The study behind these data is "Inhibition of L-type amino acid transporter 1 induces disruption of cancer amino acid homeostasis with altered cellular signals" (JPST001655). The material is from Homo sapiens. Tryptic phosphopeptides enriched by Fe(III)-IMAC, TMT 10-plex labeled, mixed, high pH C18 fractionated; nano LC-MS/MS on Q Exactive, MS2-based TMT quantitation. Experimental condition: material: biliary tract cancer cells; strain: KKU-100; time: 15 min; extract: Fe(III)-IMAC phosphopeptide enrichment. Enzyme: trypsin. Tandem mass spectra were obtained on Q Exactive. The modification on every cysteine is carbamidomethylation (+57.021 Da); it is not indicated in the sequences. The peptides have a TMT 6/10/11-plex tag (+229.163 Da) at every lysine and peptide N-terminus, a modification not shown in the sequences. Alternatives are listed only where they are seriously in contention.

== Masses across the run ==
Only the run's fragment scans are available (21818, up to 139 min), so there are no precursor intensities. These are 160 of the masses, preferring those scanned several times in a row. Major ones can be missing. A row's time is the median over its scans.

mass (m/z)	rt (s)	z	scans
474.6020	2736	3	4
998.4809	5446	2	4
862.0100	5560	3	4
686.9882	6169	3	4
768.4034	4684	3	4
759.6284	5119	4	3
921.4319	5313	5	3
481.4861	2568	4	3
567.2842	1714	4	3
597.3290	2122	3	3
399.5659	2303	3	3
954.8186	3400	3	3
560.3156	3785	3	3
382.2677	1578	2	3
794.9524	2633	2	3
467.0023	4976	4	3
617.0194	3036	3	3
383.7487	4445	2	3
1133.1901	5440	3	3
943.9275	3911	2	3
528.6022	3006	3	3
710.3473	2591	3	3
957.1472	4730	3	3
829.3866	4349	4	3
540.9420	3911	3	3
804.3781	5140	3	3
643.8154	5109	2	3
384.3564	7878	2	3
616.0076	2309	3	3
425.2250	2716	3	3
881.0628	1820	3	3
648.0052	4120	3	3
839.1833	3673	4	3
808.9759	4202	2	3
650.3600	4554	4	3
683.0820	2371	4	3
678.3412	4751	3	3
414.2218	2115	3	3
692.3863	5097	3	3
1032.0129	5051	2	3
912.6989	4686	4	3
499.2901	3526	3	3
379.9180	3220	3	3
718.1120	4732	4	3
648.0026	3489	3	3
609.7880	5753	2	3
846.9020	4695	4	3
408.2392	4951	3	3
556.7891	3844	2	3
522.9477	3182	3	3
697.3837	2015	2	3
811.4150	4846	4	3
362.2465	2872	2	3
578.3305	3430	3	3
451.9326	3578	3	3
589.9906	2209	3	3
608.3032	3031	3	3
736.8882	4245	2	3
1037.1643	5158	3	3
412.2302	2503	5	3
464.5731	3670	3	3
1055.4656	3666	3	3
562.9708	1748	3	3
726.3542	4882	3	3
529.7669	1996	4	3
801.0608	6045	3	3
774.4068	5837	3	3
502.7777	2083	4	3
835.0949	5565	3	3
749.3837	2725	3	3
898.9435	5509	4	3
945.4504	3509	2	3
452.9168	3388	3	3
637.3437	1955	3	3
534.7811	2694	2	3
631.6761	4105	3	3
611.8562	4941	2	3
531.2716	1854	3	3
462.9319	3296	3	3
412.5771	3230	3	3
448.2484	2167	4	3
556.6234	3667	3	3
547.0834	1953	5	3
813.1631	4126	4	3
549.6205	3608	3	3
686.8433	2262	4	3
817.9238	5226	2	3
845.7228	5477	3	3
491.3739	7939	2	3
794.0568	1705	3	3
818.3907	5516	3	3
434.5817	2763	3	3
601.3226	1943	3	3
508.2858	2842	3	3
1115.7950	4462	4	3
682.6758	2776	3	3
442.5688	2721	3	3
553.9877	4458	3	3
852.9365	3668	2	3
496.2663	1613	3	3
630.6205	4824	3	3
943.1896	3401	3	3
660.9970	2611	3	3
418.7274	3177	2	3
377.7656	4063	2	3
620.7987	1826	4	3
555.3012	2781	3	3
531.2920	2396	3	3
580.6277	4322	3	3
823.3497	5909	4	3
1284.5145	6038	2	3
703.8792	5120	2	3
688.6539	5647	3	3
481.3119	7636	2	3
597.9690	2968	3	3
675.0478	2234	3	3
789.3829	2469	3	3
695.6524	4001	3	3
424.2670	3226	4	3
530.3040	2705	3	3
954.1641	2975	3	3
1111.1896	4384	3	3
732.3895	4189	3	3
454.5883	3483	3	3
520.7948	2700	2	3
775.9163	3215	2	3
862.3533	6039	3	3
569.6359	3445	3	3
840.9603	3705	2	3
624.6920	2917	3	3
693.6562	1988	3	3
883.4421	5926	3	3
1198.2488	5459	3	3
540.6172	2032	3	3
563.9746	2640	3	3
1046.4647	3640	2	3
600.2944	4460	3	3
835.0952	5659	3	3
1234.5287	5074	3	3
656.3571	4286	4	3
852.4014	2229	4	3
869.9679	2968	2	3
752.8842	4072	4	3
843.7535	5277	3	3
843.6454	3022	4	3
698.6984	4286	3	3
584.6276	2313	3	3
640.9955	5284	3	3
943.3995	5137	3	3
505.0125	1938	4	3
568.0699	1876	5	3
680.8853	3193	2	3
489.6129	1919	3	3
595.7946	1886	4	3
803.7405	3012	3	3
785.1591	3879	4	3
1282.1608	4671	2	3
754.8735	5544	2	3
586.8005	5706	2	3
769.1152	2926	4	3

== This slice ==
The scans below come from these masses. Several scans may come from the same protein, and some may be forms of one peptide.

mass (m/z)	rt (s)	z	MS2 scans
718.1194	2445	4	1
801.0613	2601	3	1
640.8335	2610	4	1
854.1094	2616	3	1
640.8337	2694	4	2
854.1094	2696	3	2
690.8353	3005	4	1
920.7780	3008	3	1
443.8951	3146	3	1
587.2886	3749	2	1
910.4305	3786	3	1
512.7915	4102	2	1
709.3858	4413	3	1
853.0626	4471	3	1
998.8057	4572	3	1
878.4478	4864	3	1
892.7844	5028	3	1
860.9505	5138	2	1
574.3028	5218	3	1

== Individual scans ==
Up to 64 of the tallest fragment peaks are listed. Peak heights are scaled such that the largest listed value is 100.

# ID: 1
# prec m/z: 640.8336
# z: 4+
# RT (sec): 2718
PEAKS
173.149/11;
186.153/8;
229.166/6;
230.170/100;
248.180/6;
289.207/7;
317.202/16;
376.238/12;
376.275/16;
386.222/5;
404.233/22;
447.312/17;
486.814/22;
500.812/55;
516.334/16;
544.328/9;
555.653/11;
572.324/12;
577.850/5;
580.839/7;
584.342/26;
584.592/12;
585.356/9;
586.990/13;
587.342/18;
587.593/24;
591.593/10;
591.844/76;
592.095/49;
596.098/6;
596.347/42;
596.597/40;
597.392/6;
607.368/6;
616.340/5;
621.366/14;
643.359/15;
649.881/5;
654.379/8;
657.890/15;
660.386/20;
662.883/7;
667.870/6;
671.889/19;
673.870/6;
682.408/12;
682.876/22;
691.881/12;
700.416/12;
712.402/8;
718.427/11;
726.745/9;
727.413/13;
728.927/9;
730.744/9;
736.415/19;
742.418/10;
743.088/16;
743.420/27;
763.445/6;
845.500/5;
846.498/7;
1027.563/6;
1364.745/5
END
Peak assignments: 230.170 is whole tag, 289.207 is a1, 317.202 is b1, 376.238 is a2, 376.275 is y1, 386.222 is b2-H2O, 404.233 is b2, 447.312 is y2, 500.812 is b6²⁺, 516.334 is y3-H3PO4, 544.328 is a4, 572.324 is b4, 577.850 is b8²⁺, 597.392 is int. PAAK, 616.340 is p-H3PO4⁴⁺, 621.366 is b9²⁺, 643.359 is b5, 662.883 is b10-H2O²⁺, 671.889 is b10²⁺, 700.416 is y5-H3PO4
Leading candidate: SSPAAKPGSTPS[+79.9663]RPSS[+79.9663]AK, probability 35%; or SSPAAKPGST[+79.9663]PSRPSS[+79.9663]AK, probability 35%; or SSPAAKPGST[+79.9663]PS[+79.9663]RPSSAK, probability 5%; or none of these, probability 25%
From: Microtubule-associated protein RP/EB family member 2 (MAPRE2, Q15555), if the peptide is right

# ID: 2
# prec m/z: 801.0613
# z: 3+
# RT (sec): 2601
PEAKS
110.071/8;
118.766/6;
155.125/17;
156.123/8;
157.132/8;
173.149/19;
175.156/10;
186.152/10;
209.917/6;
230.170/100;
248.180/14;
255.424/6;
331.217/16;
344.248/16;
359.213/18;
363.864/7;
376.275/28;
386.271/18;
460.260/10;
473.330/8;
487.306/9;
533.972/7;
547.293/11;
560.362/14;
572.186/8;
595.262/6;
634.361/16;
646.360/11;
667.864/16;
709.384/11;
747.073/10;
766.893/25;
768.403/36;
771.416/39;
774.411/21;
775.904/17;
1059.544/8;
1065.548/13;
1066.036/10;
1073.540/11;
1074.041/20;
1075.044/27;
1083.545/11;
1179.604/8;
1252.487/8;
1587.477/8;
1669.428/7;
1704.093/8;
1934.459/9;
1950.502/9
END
Peak assignments: 110.071 is immonium H, 230.170 is whole tag, 331.217 is a1, 359.213 is b1, 376.275 is y1, 460.260 is b2, 487.306 is y2-H2O, 547.293 is b3, 634.361 is y3, 646.360 is b4, 667.864 is b8²⁺, 709.384 is b9-H3PO4²⁺, 766.893 is b10-H3PO4²⁺, 768.403 is p-H3PO4³⁺, 771.416 is y4
Leading candidate: ETSVSKEDT[+79.9663]DHEEK, probability 85%; or ETSVS[+79.9663]KEDTDHEEK, probability 15%
From: PC4 and SFRS1-interacting protein (PSIP1, O75475)

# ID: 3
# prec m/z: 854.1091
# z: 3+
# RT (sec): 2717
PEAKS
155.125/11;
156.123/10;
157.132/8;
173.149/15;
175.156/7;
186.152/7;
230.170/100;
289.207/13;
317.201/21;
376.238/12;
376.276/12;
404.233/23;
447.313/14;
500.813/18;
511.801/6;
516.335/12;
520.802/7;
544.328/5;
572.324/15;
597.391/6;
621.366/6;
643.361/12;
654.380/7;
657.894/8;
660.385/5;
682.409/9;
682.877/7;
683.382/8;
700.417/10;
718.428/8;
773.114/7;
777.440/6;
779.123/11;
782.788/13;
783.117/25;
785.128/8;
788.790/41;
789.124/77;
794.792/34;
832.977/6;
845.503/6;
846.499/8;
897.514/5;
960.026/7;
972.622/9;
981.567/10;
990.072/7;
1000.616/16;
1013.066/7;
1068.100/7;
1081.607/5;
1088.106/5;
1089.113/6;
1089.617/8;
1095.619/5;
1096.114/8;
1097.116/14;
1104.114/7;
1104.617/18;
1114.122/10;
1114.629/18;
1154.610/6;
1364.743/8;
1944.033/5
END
Peak assignments: 230.170 is whole tag, 289.207 is a1, 317.201 is b1, 376.238 is a2, 376.276 is y1, 404.233 is b2, 447.313 is y2, 500.813 is b6²⁺, 516.335 is y3-H3PO4, 520.802 is y8-H3PO4²⁺, 544.328 is a4, 572.324 is b4, 597.391 is int. PAAK, 621.366 is b9²⁺, 643.361 is b5, 700.417 is y5-H3PO4, 832.977 is b13-H3PO4²⁺, 972.622 is a6, 1000.616 is b6
Leading candidate: SSPAAKPGST[+79.9663]PSRPSS[+79.9663]AK, probability 75%; or SSPAAKPGSTPS[+79.9663]RPSS[+79.9663]AK, probability 10%; or none of these, probability 15%
From: Microtubule-associated protein RP/EB family member 2 (MAPRE2, Q15555)

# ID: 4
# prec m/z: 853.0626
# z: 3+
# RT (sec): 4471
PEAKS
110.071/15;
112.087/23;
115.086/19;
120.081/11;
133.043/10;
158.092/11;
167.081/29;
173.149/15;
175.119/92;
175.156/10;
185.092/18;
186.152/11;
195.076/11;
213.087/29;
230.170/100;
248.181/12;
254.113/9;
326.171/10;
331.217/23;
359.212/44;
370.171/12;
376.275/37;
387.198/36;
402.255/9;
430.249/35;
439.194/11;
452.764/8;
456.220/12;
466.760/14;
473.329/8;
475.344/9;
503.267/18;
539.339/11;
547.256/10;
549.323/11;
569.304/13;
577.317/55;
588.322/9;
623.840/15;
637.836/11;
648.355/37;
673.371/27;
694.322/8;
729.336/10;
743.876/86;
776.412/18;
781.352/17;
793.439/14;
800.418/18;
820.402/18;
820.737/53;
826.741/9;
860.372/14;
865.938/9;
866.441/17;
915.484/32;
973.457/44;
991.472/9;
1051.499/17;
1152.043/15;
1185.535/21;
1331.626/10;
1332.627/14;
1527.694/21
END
Peak assignments: 112.087 is immonium R-NH3, 120.081 is immonium F, 133.043 is immonium C(cam), 158.092 is y1-NH3, 167.081 is int. PS-H2O, 175.119 is y1, 185.092 is int. PS, 213.087 is int. PD, 230.170 is whole tag, 326.171 is int. PDL, 331.217 is a1, 359.212 is b1, 370.171 is y3-NH3, 387.198 is y3, 402.255 is a2, 430.249 is b2, 456.220 is y4-H3PO4, 466.760 is b6²⁺, 503.267 is int. FAQR, 549.323 is a3, 569.304 is y5-H3PO4, 577.317 is b3, 637.836 is b10²⁺, 648.355 is b4, 729.336 is y6-H3PO4, 743.876 is b12²⁺, 776.412 is b5, 800.418 is b13²⁺, 820.402 is p-H3PO4³⁺, 860.372 is y7-H3PO4, 865.938 is b14²⁺, 866.441 is b14²⁺ isotope, 915.484 is b6-NH3, 973.457 is y8-H3PO4, 1185.535 is y10-H3PO4, 1527.694 is y14-H3PO4
Leading candidate: EAFAQRPSSAPDLMCLS[+79.9663]PDR, probability 99%
From: M-phase inducer phosphatase 2 (CDC25B, P30305)

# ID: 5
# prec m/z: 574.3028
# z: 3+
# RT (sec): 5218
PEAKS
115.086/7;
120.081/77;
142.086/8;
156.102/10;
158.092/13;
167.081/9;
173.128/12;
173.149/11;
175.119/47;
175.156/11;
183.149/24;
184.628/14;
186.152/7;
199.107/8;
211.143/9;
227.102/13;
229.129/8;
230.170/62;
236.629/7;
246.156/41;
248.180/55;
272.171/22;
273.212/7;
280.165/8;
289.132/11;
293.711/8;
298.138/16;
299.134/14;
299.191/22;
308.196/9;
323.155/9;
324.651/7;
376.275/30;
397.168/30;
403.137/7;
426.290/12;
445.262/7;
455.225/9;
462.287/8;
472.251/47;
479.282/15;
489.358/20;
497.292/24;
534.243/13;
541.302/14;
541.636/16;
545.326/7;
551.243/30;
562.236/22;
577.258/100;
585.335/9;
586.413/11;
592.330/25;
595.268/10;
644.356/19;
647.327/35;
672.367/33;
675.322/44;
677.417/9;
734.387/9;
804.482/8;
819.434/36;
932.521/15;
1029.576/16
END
Peak assignments: 120.081 is immonium F, 158.092 is y1-NH3, 175.119 is y1, 183.149 is int. PL-CO, 199.107 is int. PT, 211.143 is int. PL, 227.102 is int. PE, 229.129 is y2-NH3, 230.170 is whole tag, 236.629 is y4²⁺, 246.156 is y2, 298.138 is int. PEA, 308.196 is int. PPL, 397.168 is b1, 455.225 is y4-NH3, 472.251 is y4, 497.292 is b3-H3PO4, 541.636 is p-H3PO4³⁺, 577.258 is b3-H2O, 585.335 is y5, 595.268 is b3, 672.367 is y6, 804.482 is b6-H3PO4, 819.434 is y7, 932.521 is y8, 1029.576 is y9
Leading candidate: S[+79.9663]PTPPLFSLPEAR, probability 99%
From: THO complex subunit 1 (THOC1, Q96FV9)

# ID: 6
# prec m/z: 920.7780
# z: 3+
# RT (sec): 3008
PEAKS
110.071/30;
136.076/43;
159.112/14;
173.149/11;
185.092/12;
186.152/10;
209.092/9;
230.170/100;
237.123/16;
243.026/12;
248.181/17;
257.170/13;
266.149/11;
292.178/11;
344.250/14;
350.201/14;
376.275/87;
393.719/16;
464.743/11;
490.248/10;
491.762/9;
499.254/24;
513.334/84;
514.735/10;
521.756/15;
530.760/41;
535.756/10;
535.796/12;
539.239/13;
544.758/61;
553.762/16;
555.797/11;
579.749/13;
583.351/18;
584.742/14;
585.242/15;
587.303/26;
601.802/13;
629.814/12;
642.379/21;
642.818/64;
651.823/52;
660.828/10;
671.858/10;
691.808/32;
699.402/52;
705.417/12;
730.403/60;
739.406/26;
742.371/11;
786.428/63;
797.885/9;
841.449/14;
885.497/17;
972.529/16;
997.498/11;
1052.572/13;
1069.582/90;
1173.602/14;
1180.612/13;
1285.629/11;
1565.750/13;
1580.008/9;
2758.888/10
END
Peak assignments: 110.071 is immonium H, 136.076 is immonium Y, 185.092 is int. PS, 230.170 is whole tag, 257.170 is y2²⁺, 292.178 is b4-H3PO4²⁺, 350.201 is y4²⁺, 376.275 is y1, 393.719 is y5²⁺, 464.743 is b8-H3PO4²⁺, 513.334 is y2, 544.758 is b9-H3PO4²⁺, 583.351 is b4-H3PO4, 584.742 is b9-H2O²⁺, 585.242 is b9-H2O²⁺ isotope, 642.379 is y3, 651.823 is b11-H3PO4²⁺, 671.858 is y10-H2O²⁺, 691.808 is b11-H2O²⁺, 699.402 is y4, 786.428 is y5, 841.449 is b7-H3PO4, 885.497 is y6, 972.529 is y7, 1069.582 is y8, 1180.612 is y9-NH3
Leading candidate: RAGS[+79.9663]SGNSCITYQPSVSGEHK, probability 90%; or RAGSS[+79.9663]GNSCITYQPSVSGEHK, probability 5%
From: Phosphatidylinositol 4-phosphate 5-kinase type-1 alpha (PIP5K1A, Q99755)

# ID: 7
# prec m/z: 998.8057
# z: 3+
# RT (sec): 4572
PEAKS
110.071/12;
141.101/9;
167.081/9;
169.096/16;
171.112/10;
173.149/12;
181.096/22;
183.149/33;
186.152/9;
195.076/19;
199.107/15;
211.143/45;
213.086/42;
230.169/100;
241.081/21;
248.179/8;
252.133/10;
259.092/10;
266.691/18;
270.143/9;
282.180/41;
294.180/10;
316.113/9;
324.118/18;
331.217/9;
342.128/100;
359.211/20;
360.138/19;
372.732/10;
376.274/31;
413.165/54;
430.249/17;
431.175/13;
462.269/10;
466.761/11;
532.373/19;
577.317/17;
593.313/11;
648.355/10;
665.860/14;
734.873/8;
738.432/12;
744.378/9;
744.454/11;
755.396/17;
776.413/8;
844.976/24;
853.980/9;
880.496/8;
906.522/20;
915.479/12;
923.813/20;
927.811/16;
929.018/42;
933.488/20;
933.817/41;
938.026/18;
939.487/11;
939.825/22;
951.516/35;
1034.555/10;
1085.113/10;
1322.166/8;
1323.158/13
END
Relative to scan 4, the neutral mass is about 437.23 Da heavier. The peaks in common include that scan's b1, b2, b3, b4, b5 and b6²⁺.
Peak assignments: 230.169 is whole tag, 266.691 is y2²⁺, 331.217 is a1, 359.211 is b1, 372.732 is y4²⁺, 376.274 is y1, 430.249 is b2, 466.761 is b6²⁺, 532.373 is y2, 577.317 is b3, 593.313 is b9-H3PO4²⁺, 648.355 is b4, 665.860 is y9-H3PO4²⁺, 734.873 is b12-H3PO4²⁺, 744.454 is y4, 776.413 is b5, 915.479 is b6-NH3
Leading candidate: EAFAQRPSS[+79.9663]APDLMCLS[+79.9663]PDRK, probability 60%; or EAFAQRPS[+79.9663]SAPDLMCLS[+79.9663]PDRK, probability 40%
From: M-phase inducer phosphatase 2 (CDC25B, P30305)

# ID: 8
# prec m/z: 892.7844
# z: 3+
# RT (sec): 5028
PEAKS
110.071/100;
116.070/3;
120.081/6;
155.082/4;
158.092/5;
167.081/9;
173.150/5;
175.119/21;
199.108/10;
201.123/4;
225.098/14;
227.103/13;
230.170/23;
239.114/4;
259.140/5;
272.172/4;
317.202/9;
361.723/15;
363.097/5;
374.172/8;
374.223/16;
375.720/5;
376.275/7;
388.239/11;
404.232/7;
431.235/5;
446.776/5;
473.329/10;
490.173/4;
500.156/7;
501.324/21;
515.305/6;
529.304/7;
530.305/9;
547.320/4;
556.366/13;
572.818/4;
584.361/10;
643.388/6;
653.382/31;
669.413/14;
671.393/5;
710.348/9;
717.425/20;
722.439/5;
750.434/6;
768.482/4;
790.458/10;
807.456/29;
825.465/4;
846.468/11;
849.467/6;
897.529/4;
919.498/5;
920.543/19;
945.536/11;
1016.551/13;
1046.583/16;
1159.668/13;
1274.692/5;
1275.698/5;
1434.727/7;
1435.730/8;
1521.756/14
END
Peak assignments: 110.071 is immonium H, 155.082 is int. GP, 158.092 is y1-NH3, 175.119 is y1, 201.123 is int. TV, 225.098 is int. HS, 230.170 is whole tag, 259.140 is y2-NH3, 317.202 is b1, 363.097 is int. SCD, 374.223 is b2, 500.156 is int. HSCD, 529.304 is y5-H2O, 547.320 is y5, 556.366 is a4, 572.818 is b10-H3PO4²⁺, 584.361 is b4, 653.382 is b5-H3PO4, 710.348 is b12-H3PO4²⁺, 717.425 is y7, 750.434 is b6-H3PO4, 807.456 is b7-H3PO4, 846.468 is y8, 920.543 is b8-H3PO4, 945.536 is y9, 1046.583 is y10, 1159.668 is y11, 1274.692 is y12, 1275.698 is y12 isotope, 1434.727 is y13, 1435.730 is y13 isotope, 1521.756 is y14
Leading candidate: SGPIS[+79.9663]PGIHSCDLTVEGLATVTR, probability 99%
From: tRNA-specific adenosine deaminase 1 (ADAT1, Q9BUB4)

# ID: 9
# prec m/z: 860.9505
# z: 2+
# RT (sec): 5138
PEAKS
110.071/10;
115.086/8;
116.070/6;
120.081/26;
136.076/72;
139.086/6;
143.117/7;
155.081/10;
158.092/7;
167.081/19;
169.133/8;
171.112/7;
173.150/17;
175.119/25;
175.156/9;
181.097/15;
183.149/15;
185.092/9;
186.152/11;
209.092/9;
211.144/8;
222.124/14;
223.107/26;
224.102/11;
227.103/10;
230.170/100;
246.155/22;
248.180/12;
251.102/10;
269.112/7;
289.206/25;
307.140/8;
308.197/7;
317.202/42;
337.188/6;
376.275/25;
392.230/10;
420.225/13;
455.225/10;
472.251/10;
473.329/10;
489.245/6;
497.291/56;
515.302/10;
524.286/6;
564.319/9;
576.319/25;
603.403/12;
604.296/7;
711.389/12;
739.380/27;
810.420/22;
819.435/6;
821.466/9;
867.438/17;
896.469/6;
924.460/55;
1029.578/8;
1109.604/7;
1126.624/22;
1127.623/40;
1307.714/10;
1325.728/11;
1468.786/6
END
The same neutral mass as scan 5, in a different charge state. A modification may sit on another residue here, which would move the fragments between the two sites. Shared peaks include that scan's y1, y2, y4, y7 and y9.
Peak assignments: 120.081 is immonium F, 158.092 is y1-NH3, 175.119 is y1, 230.170 is whole tag, 246.155 is y2, 289.206 is a1, 308.197 is int. PPL, 317.202 is b1, 455.225 is y4-NH3, 472.251 is y4, 497.291 is b3-H3PO4, 819.435 is y7, 1029.578 is y9, 1109.604 is y10-NH3, 1126.624 is y10
Leading candidate: SPT[+79.9663]PPLFSLPEAR, probability 99%
From: THO complex subunit 1 (THOC1, Q96FV9)

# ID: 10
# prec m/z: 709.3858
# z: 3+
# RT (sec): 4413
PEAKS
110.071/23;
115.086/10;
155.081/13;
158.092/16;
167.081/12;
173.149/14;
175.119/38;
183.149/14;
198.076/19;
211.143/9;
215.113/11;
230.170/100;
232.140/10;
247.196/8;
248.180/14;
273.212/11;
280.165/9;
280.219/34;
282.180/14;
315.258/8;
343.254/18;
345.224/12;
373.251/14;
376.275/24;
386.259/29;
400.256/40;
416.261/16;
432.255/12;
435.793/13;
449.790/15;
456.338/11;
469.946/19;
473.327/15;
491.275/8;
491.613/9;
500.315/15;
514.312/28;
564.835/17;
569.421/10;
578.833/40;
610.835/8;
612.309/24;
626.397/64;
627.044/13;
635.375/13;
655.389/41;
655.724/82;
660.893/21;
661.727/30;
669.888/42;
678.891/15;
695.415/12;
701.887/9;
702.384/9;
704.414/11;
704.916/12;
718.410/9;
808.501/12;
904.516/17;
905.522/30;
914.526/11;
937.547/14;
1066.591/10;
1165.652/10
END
Peak assignments: 158.092 is y1-NH3, 175.119 is y1, 215.113 is y2-NH3, 230.170 is whole tag, 232.140 is y2, 282.180 is int. PLA, 345.224 is y3, 416.261 is y4, 432.255 is b3²⁺, 610.835 is b6²⁺, 626.397 is y6, 695.415 is y7-H3PO4, 701.887 is b8-H3PO4²⁺, 702.384 is b8-H3PO4²⁺ isotope, 808.501 is y8-H3PO4, 937.547 is y9-H3PO4, 1066.591 is y10-H3PO4, 1165.652 is y11-H3PO4
Leading candidate: KM[+15.9949]EVEELS[+79.9663]PLALGR, probability 99%
From: M-phase inducer phosphatase 2 (CDC25B, P30305)

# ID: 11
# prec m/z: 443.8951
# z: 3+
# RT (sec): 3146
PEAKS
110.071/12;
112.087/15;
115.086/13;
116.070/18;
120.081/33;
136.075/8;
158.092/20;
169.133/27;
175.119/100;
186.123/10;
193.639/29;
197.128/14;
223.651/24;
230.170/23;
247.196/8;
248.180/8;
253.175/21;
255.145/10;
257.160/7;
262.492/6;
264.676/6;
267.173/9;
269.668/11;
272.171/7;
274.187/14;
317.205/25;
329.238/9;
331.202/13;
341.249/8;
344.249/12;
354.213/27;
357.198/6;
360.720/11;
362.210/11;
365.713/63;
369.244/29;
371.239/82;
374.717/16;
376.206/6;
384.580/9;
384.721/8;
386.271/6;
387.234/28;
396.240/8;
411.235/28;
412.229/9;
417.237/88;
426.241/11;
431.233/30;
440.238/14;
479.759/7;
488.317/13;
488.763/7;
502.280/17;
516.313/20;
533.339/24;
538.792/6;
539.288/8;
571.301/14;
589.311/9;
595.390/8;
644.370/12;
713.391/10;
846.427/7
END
Peak assignments: 112.087 is immonium R-NH3, 120.081 is immonium F, 158.092 is y1-NH3, 169.133 is int. PV-CO, 175.119 is y1, 186.123 is y3²⁺, 193.639 is b1²⁺, 197.128 is int. PV, 230.170 is whole tag, 257.160 is y2-NH3, 267.173 is b2²⁺, 274.187 is y2, 331.202 is b3²⁺, 354.213 is y3-NH3, 365.713 is b4-H3PO4²⁺, 371.239 is y3, 386.271 is b1, 411.235 is p-H3PO4³⁺, 431.233 is b5-H3PO4²⁺, 479.759 is b6-H3PO4²⁺, 502.280 is y4, 516.313 is b2-NH3, 533.339 is b2, 571.301 is y5-H3PO4, 644.370 is b3-NH3, 846.427 is y7-H3PO4
Leading candidate: RFQS[+79.9663]MPVR, probability 99%
From: M-phase inducer phosphatase 2 (CDC25B, P30305)

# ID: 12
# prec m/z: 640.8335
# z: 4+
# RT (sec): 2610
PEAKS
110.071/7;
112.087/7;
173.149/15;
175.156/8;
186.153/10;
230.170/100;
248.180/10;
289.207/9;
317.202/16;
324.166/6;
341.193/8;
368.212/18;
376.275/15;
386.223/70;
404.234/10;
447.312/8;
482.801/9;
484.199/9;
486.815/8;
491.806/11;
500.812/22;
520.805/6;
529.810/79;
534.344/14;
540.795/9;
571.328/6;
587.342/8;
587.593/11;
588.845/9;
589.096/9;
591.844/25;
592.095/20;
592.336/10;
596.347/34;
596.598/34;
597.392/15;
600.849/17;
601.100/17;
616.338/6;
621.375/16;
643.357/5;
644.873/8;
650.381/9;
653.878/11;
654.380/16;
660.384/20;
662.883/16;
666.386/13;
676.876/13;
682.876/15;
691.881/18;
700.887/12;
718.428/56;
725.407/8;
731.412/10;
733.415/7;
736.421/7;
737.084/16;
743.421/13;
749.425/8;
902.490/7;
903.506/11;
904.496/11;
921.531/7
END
Peak assignments: 112.087 is immonium R-NH3, 230.170 is whole tag, 289.207 is a1, 317.202 is b1, 341.193 is int. PSR, 376.275 is y1, 386.223 is b2-H3PO4, 447.312 is y2, 484.199 is b2, 491.806 is b6-H3PO4²⁺, 520.805 is y8-H2O²⁺, 529.810 is y8²⁺, 534.344 is y3, 540.795 is b6²⁺, 571.328 is y9-H3PO4²⁺, 597.392 is int. PAAK, 616.338 is p-H3PO4⁴⁺, 621.375 is y4, 643.357 is y11-H3PO4²⁺, 691.881 is y12-H3PO4²⁺, 718.428 is y5
Leading candidate: SS[+79.9663]PAAKPGST[+79.9663]PSRPSSAK, probability 60%; or SS[+79.9663]PAAKPGSTPS[+79.9663]RPSSAK, probability 30%
From: Microtubule-associated protein RP/EB family member 2 (MAPRE2, Q15555)

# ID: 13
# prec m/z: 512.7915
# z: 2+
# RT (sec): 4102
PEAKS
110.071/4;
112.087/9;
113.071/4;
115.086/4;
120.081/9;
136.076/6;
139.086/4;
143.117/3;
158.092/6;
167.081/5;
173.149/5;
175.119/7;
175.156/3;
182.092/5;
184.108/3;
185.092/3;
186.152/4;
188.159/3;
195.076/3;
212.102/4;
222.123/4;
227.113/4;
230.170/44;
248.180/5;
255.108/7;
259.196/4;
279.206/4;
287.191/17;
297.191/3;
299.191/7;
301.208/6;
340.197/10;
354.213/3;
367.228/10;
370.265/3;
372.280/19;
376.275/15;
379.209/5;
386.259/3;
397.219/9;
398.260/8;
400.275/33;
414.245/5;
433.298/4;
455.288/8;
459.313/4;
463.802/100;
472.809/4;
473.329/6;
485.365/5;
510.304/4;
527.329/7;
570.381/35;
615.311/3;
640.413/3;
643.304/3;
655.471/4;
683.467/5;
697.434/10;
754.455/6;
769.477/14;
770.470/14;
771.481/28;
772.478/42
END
Peak assignments: 112.087 is immonium R-NH3, 158.092 is y1-NH3, 175.119 is y1, 230.170 is whole tag, 259.196 is a1, 287.191 is b1, 372.280 is a2, 400.275 is b2, 414.245 is y4-H3PO4, 463.802 is p-H3PO4²⁺, 485.365 is a3, 527.329 is y5-H3PO4, 570.381 is b4, 640.413 is y6-H3PO4, 655.471 is a5, 683.467 is b5
Leading candidate: GILGLS[+79.9663]R, probability 99%
From: Rho guanine nucleotide exchange factor 40 (ARHGEF40, Q8TER5)

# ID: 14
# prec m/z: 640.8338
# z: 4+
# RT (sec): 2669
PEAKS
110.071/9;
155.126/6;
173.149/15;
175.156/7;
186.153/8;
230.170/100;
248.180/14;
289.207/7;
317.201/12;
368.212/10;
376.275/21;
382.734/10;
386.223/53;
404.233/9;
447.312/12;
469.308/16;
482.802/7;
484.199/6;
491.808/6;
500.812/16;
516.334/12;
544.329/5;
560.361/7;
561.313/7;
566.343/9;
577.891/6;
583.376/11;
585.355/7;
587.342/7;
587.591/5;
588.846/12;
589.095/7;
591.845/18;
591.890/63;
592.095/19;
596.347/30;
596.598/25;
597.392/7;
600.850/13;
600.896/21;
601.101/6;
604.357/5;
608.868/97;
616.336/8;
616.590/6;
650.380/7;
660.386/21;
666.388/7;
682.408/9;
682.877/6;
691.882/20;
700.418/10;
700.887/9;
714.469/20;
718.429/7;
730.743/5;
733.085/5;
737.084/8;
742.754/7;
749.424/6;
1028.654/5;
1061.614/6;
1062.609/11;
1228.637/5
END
Peak assignments: 230.170 is whole tag, 289.207 is a1, 317.201 is b1, 376.275 is y1, 386.223 is b2-H3PO4, 447.312 is y2, 484.199 is b2, 491.808 is b6-H3PO4²⁺, 516.334 is y3-H2O, 616.336 is p-H3PO4⁴⁺, 616.590 is p-H3PO4⁴⁺ isotope, 691.882 is y12-H3PO4²⁺, 700.418 is y5-H2O, 718.429 is y5
Leading candidate: SS[+79.9663]PAAKPGST[+79.9663]PSRPSSAK, probability 45%; or SS[+79.9663]PAAKPGS[+79.9663]TPSRPSSAK, probability 20%; or SS[+79.9663]PAAKPGSTPS[+79.9663]RPSSAK, probability 15%; or none of these, probability 20%
From: Microtubule-associated protein RP/EB family member 2 (MAPRE2, Q15555), if the peptide is right

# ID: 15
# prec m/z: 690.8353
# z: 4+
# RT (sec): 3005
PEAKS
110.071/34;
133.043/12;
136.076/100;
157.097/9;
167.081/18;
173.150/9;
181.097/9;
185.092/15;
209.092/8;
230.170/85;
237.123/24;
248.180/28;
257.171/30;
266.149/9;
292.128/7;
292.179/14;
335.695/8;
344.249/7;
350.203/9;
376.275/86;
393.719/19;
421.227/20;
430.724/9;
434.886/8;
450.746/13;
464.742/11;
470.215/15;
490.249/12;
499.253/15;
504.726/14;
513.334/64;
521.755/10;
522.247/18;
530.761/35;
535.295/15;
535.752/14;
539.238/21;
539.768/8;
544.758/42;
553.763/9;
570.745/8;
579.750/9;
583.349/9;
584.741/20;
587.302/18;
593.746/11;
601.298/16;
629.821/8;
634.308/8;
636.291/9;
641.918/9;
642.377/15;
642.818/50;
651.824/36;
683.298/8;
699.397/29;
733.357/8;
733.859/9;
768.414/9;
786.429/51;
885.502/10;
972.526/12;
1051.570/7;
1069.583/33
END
Same neutral mass as scan 6, at another charge and at about the same time. The peaks in common include that scan's y3, y4, y4²⁺, y5, y5²⁺, y6, y7 and y8.
Peak assignments: 110.071 is immonium H, 133.043 is immonium C(cam), 136.076 is immonium Y, 157.097 is int. PS-CO, 167.081 is int. PS-H2O, 185.092 is int. PS, 230.170 is whole tag, 257.171 is y2²⁺, 292.128 is int. YQ, 292.179 is b4-H3PO4²⁺, 335.695 is b5-H3PO4²⁺, 350.203 is y4²⁺, 376.275 is y1, 393.719 is y5²⁺, 421.227 is b7-H3PO4²⁺, 464.742 is b8-H3PO4²⁺, 470.215 is b7²⁺, 504.726 is b8-H2O²⁺, 513.334 is y2, 535.295 is y8²⁺, 544.758 is b9-H3PO4²⁺, 583.349 is b4-H3PO4, 584.741 is b9-H2O²⁺, 593.746 is b9²⁺, 601.298 is b10-H3PO4²⁺, 642.377 is y3, 651.824 is b11-H3PO4²⁺, 699.397 is y4, 733.357 is b12-H3PO4²⁺, 733.859 is b12-H3PO4²⁺ isotope, 768.414 is y5-H2O, 786.429 is y5, 885.502 is y6, 972.526 is y7, 1051.570 is y8-H2O, 1069.583 is y8
Leading candidate: RAGS[+79.9663]SGNSCITYQPSVSGEHK, probability 90%; or RAGSS[+79.9663]GNSCITYQPSVSGEHK, probability 5%
From: Phosphatidylinositol 4-phosphate 5-kinase type-1 alpha (PIP5K1A, Q99755)

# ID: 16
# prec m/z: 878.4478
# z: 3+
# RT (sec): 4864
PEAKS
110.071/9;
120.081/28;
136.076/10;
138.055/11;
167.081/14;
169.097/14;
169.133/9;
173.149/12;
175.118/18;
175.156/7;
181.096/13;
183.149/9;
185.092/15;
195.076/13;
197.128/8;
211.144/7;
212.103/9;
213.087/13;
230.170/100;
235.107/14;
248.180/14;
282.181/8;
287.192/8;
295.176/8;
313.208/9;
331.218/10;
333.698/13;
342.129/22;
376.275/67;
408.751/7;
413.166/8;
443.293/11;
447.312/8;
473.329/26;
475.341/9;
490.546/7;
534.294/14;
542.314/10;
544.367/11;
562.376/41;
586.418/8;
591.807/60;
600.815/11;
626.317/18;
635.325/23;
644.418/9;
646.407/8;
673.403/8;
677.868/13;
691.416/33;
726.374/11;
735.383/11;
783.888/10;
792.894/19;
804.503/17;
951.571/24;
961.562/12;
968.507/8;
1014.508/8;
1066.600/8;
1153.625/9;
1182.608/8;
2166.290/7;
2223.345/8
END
Peak assignments: 120.081 is immonium F, 230.170 is whole tag, 287.192 is b1, 333.698 is b5-H2O²⁺, 376.275 is y1, 443.293 is b2, 475.341 is y2, 534.294 is b10-H2O²⁺, 544.367 is y3-H2O, 562.376 is y3, 591.807 is b11-H2O²⁺, 600.815 is b11²⁺, 635.325 is b12-H3PO4²⁺, 673.403 is y4-H2O, 691.416 is y4, 735.383 is b14-H3PO4²⁺, 792.894 is b15-H3PO4²⁺, 804.503 is y5, 951.571 is y6, 968.507 is b9-H2O, 1066.600 is y7, 1153.625 is y8, 1182.608 is b11-H2O
Leading candidate: GRPGSGTSGVDS[+79.9663]LSN[+0.9840]FIESVK, probability 65%; or GRPGS[+79.9663]GTSGVDSLSNFIESVK with an M+1 precursor, probability 20%; or none of these, probability 15%
From: RNA-binding protein 12B (RBM12B, Q8IXT5)

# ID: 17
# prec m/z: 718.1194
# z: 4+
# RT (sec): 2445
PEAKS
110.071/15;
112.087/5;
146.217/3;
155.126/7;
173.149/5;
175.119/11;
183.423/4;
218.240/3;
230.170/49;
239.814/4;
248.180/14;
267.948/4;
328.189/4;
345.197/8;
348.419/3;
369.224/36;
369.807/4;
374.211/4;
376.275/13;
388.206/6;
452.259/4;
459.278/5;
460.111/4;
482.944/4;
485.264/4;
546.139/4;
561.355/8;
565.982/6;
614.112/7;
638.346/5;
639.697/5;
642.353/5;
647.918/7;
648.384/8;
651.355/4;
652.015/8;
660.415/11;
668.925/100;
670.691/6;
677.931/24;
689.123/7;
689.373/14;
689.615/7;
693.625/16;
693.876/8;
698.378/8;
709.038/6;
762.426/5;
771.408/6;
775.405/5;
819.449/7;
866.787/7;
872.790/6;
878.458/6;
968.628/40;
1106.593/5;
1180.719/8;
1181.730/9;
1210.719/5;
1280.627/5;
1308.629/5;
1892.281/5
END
Peak assignments: 110.071 is immonium H, 112.087 is immonium R-NH3, 230.170 is whole tag, 328.189 is b4²⁺, 345.197 is b1, 376.275 is y1, 388.206 is b5-NH3²⁺, 561.355 is y3, 638.346 is b4-NH3, 648.384 is y4, 693.625 is p-H3PO4⁴⁺, 693.876 is p-H3PO4⁴⁺ isotope, 762.426 is y5, 775.405 is b5-NH3, 819.449 is y6, 1106.593 is b8, 1308.629 is y10-H3PO4
Leading candidate: DRPGHVSQKYS[+79.9663]QEGNSGQK, probability 75%; or DRPGHVS[+79.9663]QKYSQEGNSGQK, probability 10%; or DRPGHVSQKY[+79.9663]SQEGNSGQK, probability 10%
From: RNA-binding protein 12B (RBM12B, Q8IXT5)

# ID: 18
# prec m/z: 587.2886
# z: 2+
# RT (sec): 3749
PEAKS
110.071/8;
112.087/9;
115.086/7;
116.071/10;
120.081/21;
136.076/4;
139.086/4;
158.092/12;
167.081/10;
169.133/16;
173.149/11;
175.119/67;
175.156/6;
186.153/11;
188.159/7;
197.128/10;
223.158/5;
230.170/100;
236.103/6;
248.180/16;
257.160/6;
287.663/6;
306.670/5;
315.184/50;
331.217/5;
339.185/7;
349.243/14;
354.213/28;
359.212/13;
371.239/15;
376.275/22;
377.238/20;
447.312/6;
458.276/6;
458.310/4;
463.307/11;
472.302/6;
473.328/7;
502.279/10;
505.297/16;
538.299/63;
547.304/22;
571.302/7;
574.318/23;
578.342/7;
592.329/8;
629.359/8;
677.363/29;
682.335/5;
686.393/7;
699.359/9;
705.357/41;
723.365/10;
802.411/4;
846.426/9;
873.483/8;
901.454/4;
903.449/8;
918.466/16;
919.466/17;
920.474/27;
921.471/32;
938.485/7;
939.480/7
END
Relative to scan 11, the neutral mass is about 156.10 Da lighter. Shared peaks include scan 11's y1, y3 and y4. Moved by the same mass: scan 11's b2 to 377.238 (b1 here).
Peak assignments: 112.087 is immonium R-NH3, 120.081 is immonium F, 158.092 is y1-NH3, 175.119 is y1, 230.170 is whole tag, 257.160 is y2-NH3, 349.243 is a1, 354.213 is y3-NH3, 371.239 is y3, 377.238 is b1, 502.279 is y4, 505.297 is b2, 538.299 is p-H3PO4²⁺, 571.302 is y5-H3PO4, 574.318 is b3-H3PO4, 699.359 is y6-H3PO4, 705.357 is b4-H3PO4, 802.411 is b5-H3PO4
Leading candidate: FQS[+79.9663]MPVR, probability 99%
From: M-phase inducer phosphatase 2 (CDC25B, P30305)

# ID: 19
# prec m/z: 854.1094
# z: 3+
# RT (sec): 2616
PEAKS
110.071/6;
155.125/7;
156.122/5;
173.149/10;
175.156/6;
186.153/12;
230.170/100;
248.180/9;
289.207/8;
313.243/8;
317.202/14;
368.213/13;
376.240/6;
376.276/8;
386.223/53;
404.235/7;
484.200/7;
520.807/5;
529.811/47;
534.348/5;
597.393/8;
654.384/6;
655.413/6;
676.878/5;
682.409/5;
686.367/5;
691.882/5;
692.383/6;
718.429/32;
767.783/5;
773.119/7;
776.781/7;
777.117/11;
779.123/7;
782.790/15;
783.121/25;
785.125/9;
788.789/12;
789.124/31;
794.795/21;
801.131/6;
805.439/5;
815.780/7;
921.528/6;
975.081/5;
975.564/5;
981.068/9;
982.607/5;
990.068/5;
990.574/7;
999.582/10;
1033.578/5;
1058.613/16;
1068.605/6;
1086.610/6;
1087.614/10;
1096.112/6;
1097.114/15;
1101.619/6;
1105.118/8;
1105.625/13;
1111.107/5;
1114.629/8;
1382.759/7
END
Peak assignments: 230.170 is whole tag, 289.207 is a1, 317.202 is b1, 376.276 is y1, 386.223 is b2-H3PO4, 484.200 is b2, 520.807 is y8-H2O²⁺, 529.811 is y8²⁺, 534.348 is y3, 597.393 is int. PAAK, 691.882 is y12-H3PO4²⁺, 692.383 is y12-H3PO4²⁺ isotope, 718.429 is y5, 982.607 is b6-H3PO4, 990.068 is y16-H3PO4²⁺, 990.574 is y16-H3PO4²⁺ isotope, 1058.613 is y8, 1382.759 is y12-H3PO4
Leading candidate: SS[+79.9663]PAAKPGST[+79.9663]PSRPSSAK, probability 75%; or SS[+79.9663]PAAKPGS[+79.9663]TPSRPSSAK, probability 10%
From: Microtubule-associated protein RP/EB family member 2 (MAPRE2, Q15555)

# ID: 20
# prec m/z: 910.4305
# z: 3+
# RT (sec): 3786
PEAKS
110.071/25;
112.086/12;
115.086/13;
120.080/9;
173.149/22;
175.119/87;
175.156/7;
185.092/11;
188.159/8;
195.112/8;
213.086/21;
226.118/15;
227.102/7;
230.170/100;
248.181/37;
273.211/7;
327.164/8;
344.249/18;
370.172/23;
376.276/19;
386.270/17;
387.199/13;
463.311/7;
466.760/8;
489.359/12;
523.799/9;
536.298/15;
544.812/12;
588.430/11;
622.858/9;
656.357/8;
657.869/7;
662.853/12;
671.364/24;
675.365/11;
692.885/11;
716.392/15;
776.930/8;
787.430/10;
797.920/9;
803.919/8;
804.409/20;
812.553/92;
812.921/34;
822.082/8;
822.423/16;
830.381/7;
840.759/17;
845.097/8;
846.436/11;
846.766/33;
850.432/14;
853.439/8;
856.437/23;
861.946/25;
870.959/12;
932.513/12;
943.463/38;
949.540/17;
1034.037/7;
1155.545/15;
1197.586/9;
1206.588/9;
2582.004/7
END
Peak assignments: 112.086 is immonium R-NH3, 120.080 is immonium F, 175.119 is y1, 230.170 is whole tag, 370.172 is y3-NH3, 386.270 is b1, 387.199 is y3, 466.760 is b6²⁺, 536.298 is b7-NH3²⁺, 544.812 is b7²⁺, 671.364 is b10-H3PO4²⁺, 716.392 is b4-NH3, 787.430 is b5-NH3, 812.921 is b13-H3PO4²⁺, 830.381 is y7-CH4SO, 932.513 is b6, 943.463 is y8-CH4SO, 1155.545 is y10-CH4SO
Leading candidate: REAFAQRPSS[+79.9663]APDLM[+15.9949]CLSPDR, probability 65%; or REAFAQRPS[+79.9663]SAPDLM[+15.9949]CLSPDR, probability 25%
From: M-phase inducer phosphatase 2 (CDC25B, P30305)

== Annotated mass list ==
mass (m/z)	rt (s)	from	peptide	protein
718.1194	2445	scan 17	DRPGHVSQKYS[+79.9663]QEGNSGQK (site uncertain)	RBM12B
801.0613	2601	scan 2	ETSVSKEDT[+79.9663]DHEEK (site uncertain)	PSIP1
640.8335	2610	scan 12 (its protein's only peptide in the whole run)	SS[+79.9663]PAAKPGST[+79.9663]PSRPSSAK (site uncertain)	MAPRE2 (rests on one peptide)
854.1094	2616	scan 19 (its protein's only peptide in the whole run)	SS[+79.9663]PAAKPGST[+79.9663]PSRPSSAK (site uncertain)	MAPRE2 (rests on one peptide)
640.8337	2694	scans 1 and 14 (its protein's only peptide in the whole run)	SS[+79.9663]PAAKPGST[+79.9663]PSRPSSAK (only a guess)	MAPRE2, if the peptide is right (rests on one peptide)
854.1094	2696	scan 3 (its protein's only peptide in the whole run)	SSPAAKPGST[+79.9663]PSRPSS[+79.9663]AK (site uncertain)	MAPRE2 (rests on one peptide)
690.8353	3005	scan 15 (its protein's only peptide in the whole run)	RAGS[+79.9663]SGNSCITYQPSVSGEHK (site uncertain)	PIP5K1A (rests on one peptide)
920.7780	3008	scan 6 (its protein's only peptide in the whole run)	RAGS[+79.9663]SGNSCITYQPSVSGEHK (site uncertain)	PIP5K1A (rests on one peptide)
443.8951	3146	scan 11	RFQS[+79.9663]MPVR	CDC25B
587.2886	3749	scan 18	FQS[+79.9663]MPVR	CDC25B
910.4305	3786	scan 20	REAFAQRPSS[+79.9663]APDLM[+15.9949]CLSPDR (site uncertain)	CDC25B
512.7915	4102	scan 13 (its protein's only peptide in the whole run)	GILGLS[+79.9663]R	ARHGEF40 (rests on one peptide)
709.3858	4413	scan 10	KM[+15.9949]EVEELS[+79.9663]PLALGR	CDC25B
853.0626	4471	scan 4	EAFAQRPSSAPDLMCLS[+79.9663]PDR	CDC25B
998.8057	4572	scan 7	EAFAQRPSS[+79.9663]APDLMCLS[+79.9663]PDRK (site uncertain)	CDC25B
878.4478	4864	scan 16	GRPGSGTSGVDS[+79.9663]LSN[+0.9840]FIESVK (modification uncertain)	RBM12B
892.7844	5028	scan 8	SGPIS[+79.9663]PGIHSCDLTVEGLATVTR	ADAT1
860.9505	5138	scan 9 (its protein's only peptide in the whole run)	SPT[+79.9663]PPLFSLPEAR	THOC1 (rests on one peptide)
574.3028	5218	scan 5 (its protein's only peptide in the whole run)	S[+79.9663]PTPPLFSLPEAR	THOC1 (rests on one peptide)

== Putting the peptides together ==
- Scans 4, 7, 10, 11, 18 and 20: 6 peptides of M-phase inducer phosphatase 2 (CDC25B, P30305). These scans cover residues 148-155 and 221-255 of its 580 residues.
- Scans 16 and 17: 2 peptides of RNA-binding protein 12B (RBM12B, Q8IXT5). These scans cover residues 94-114 and 381-399 of its 1001 residues.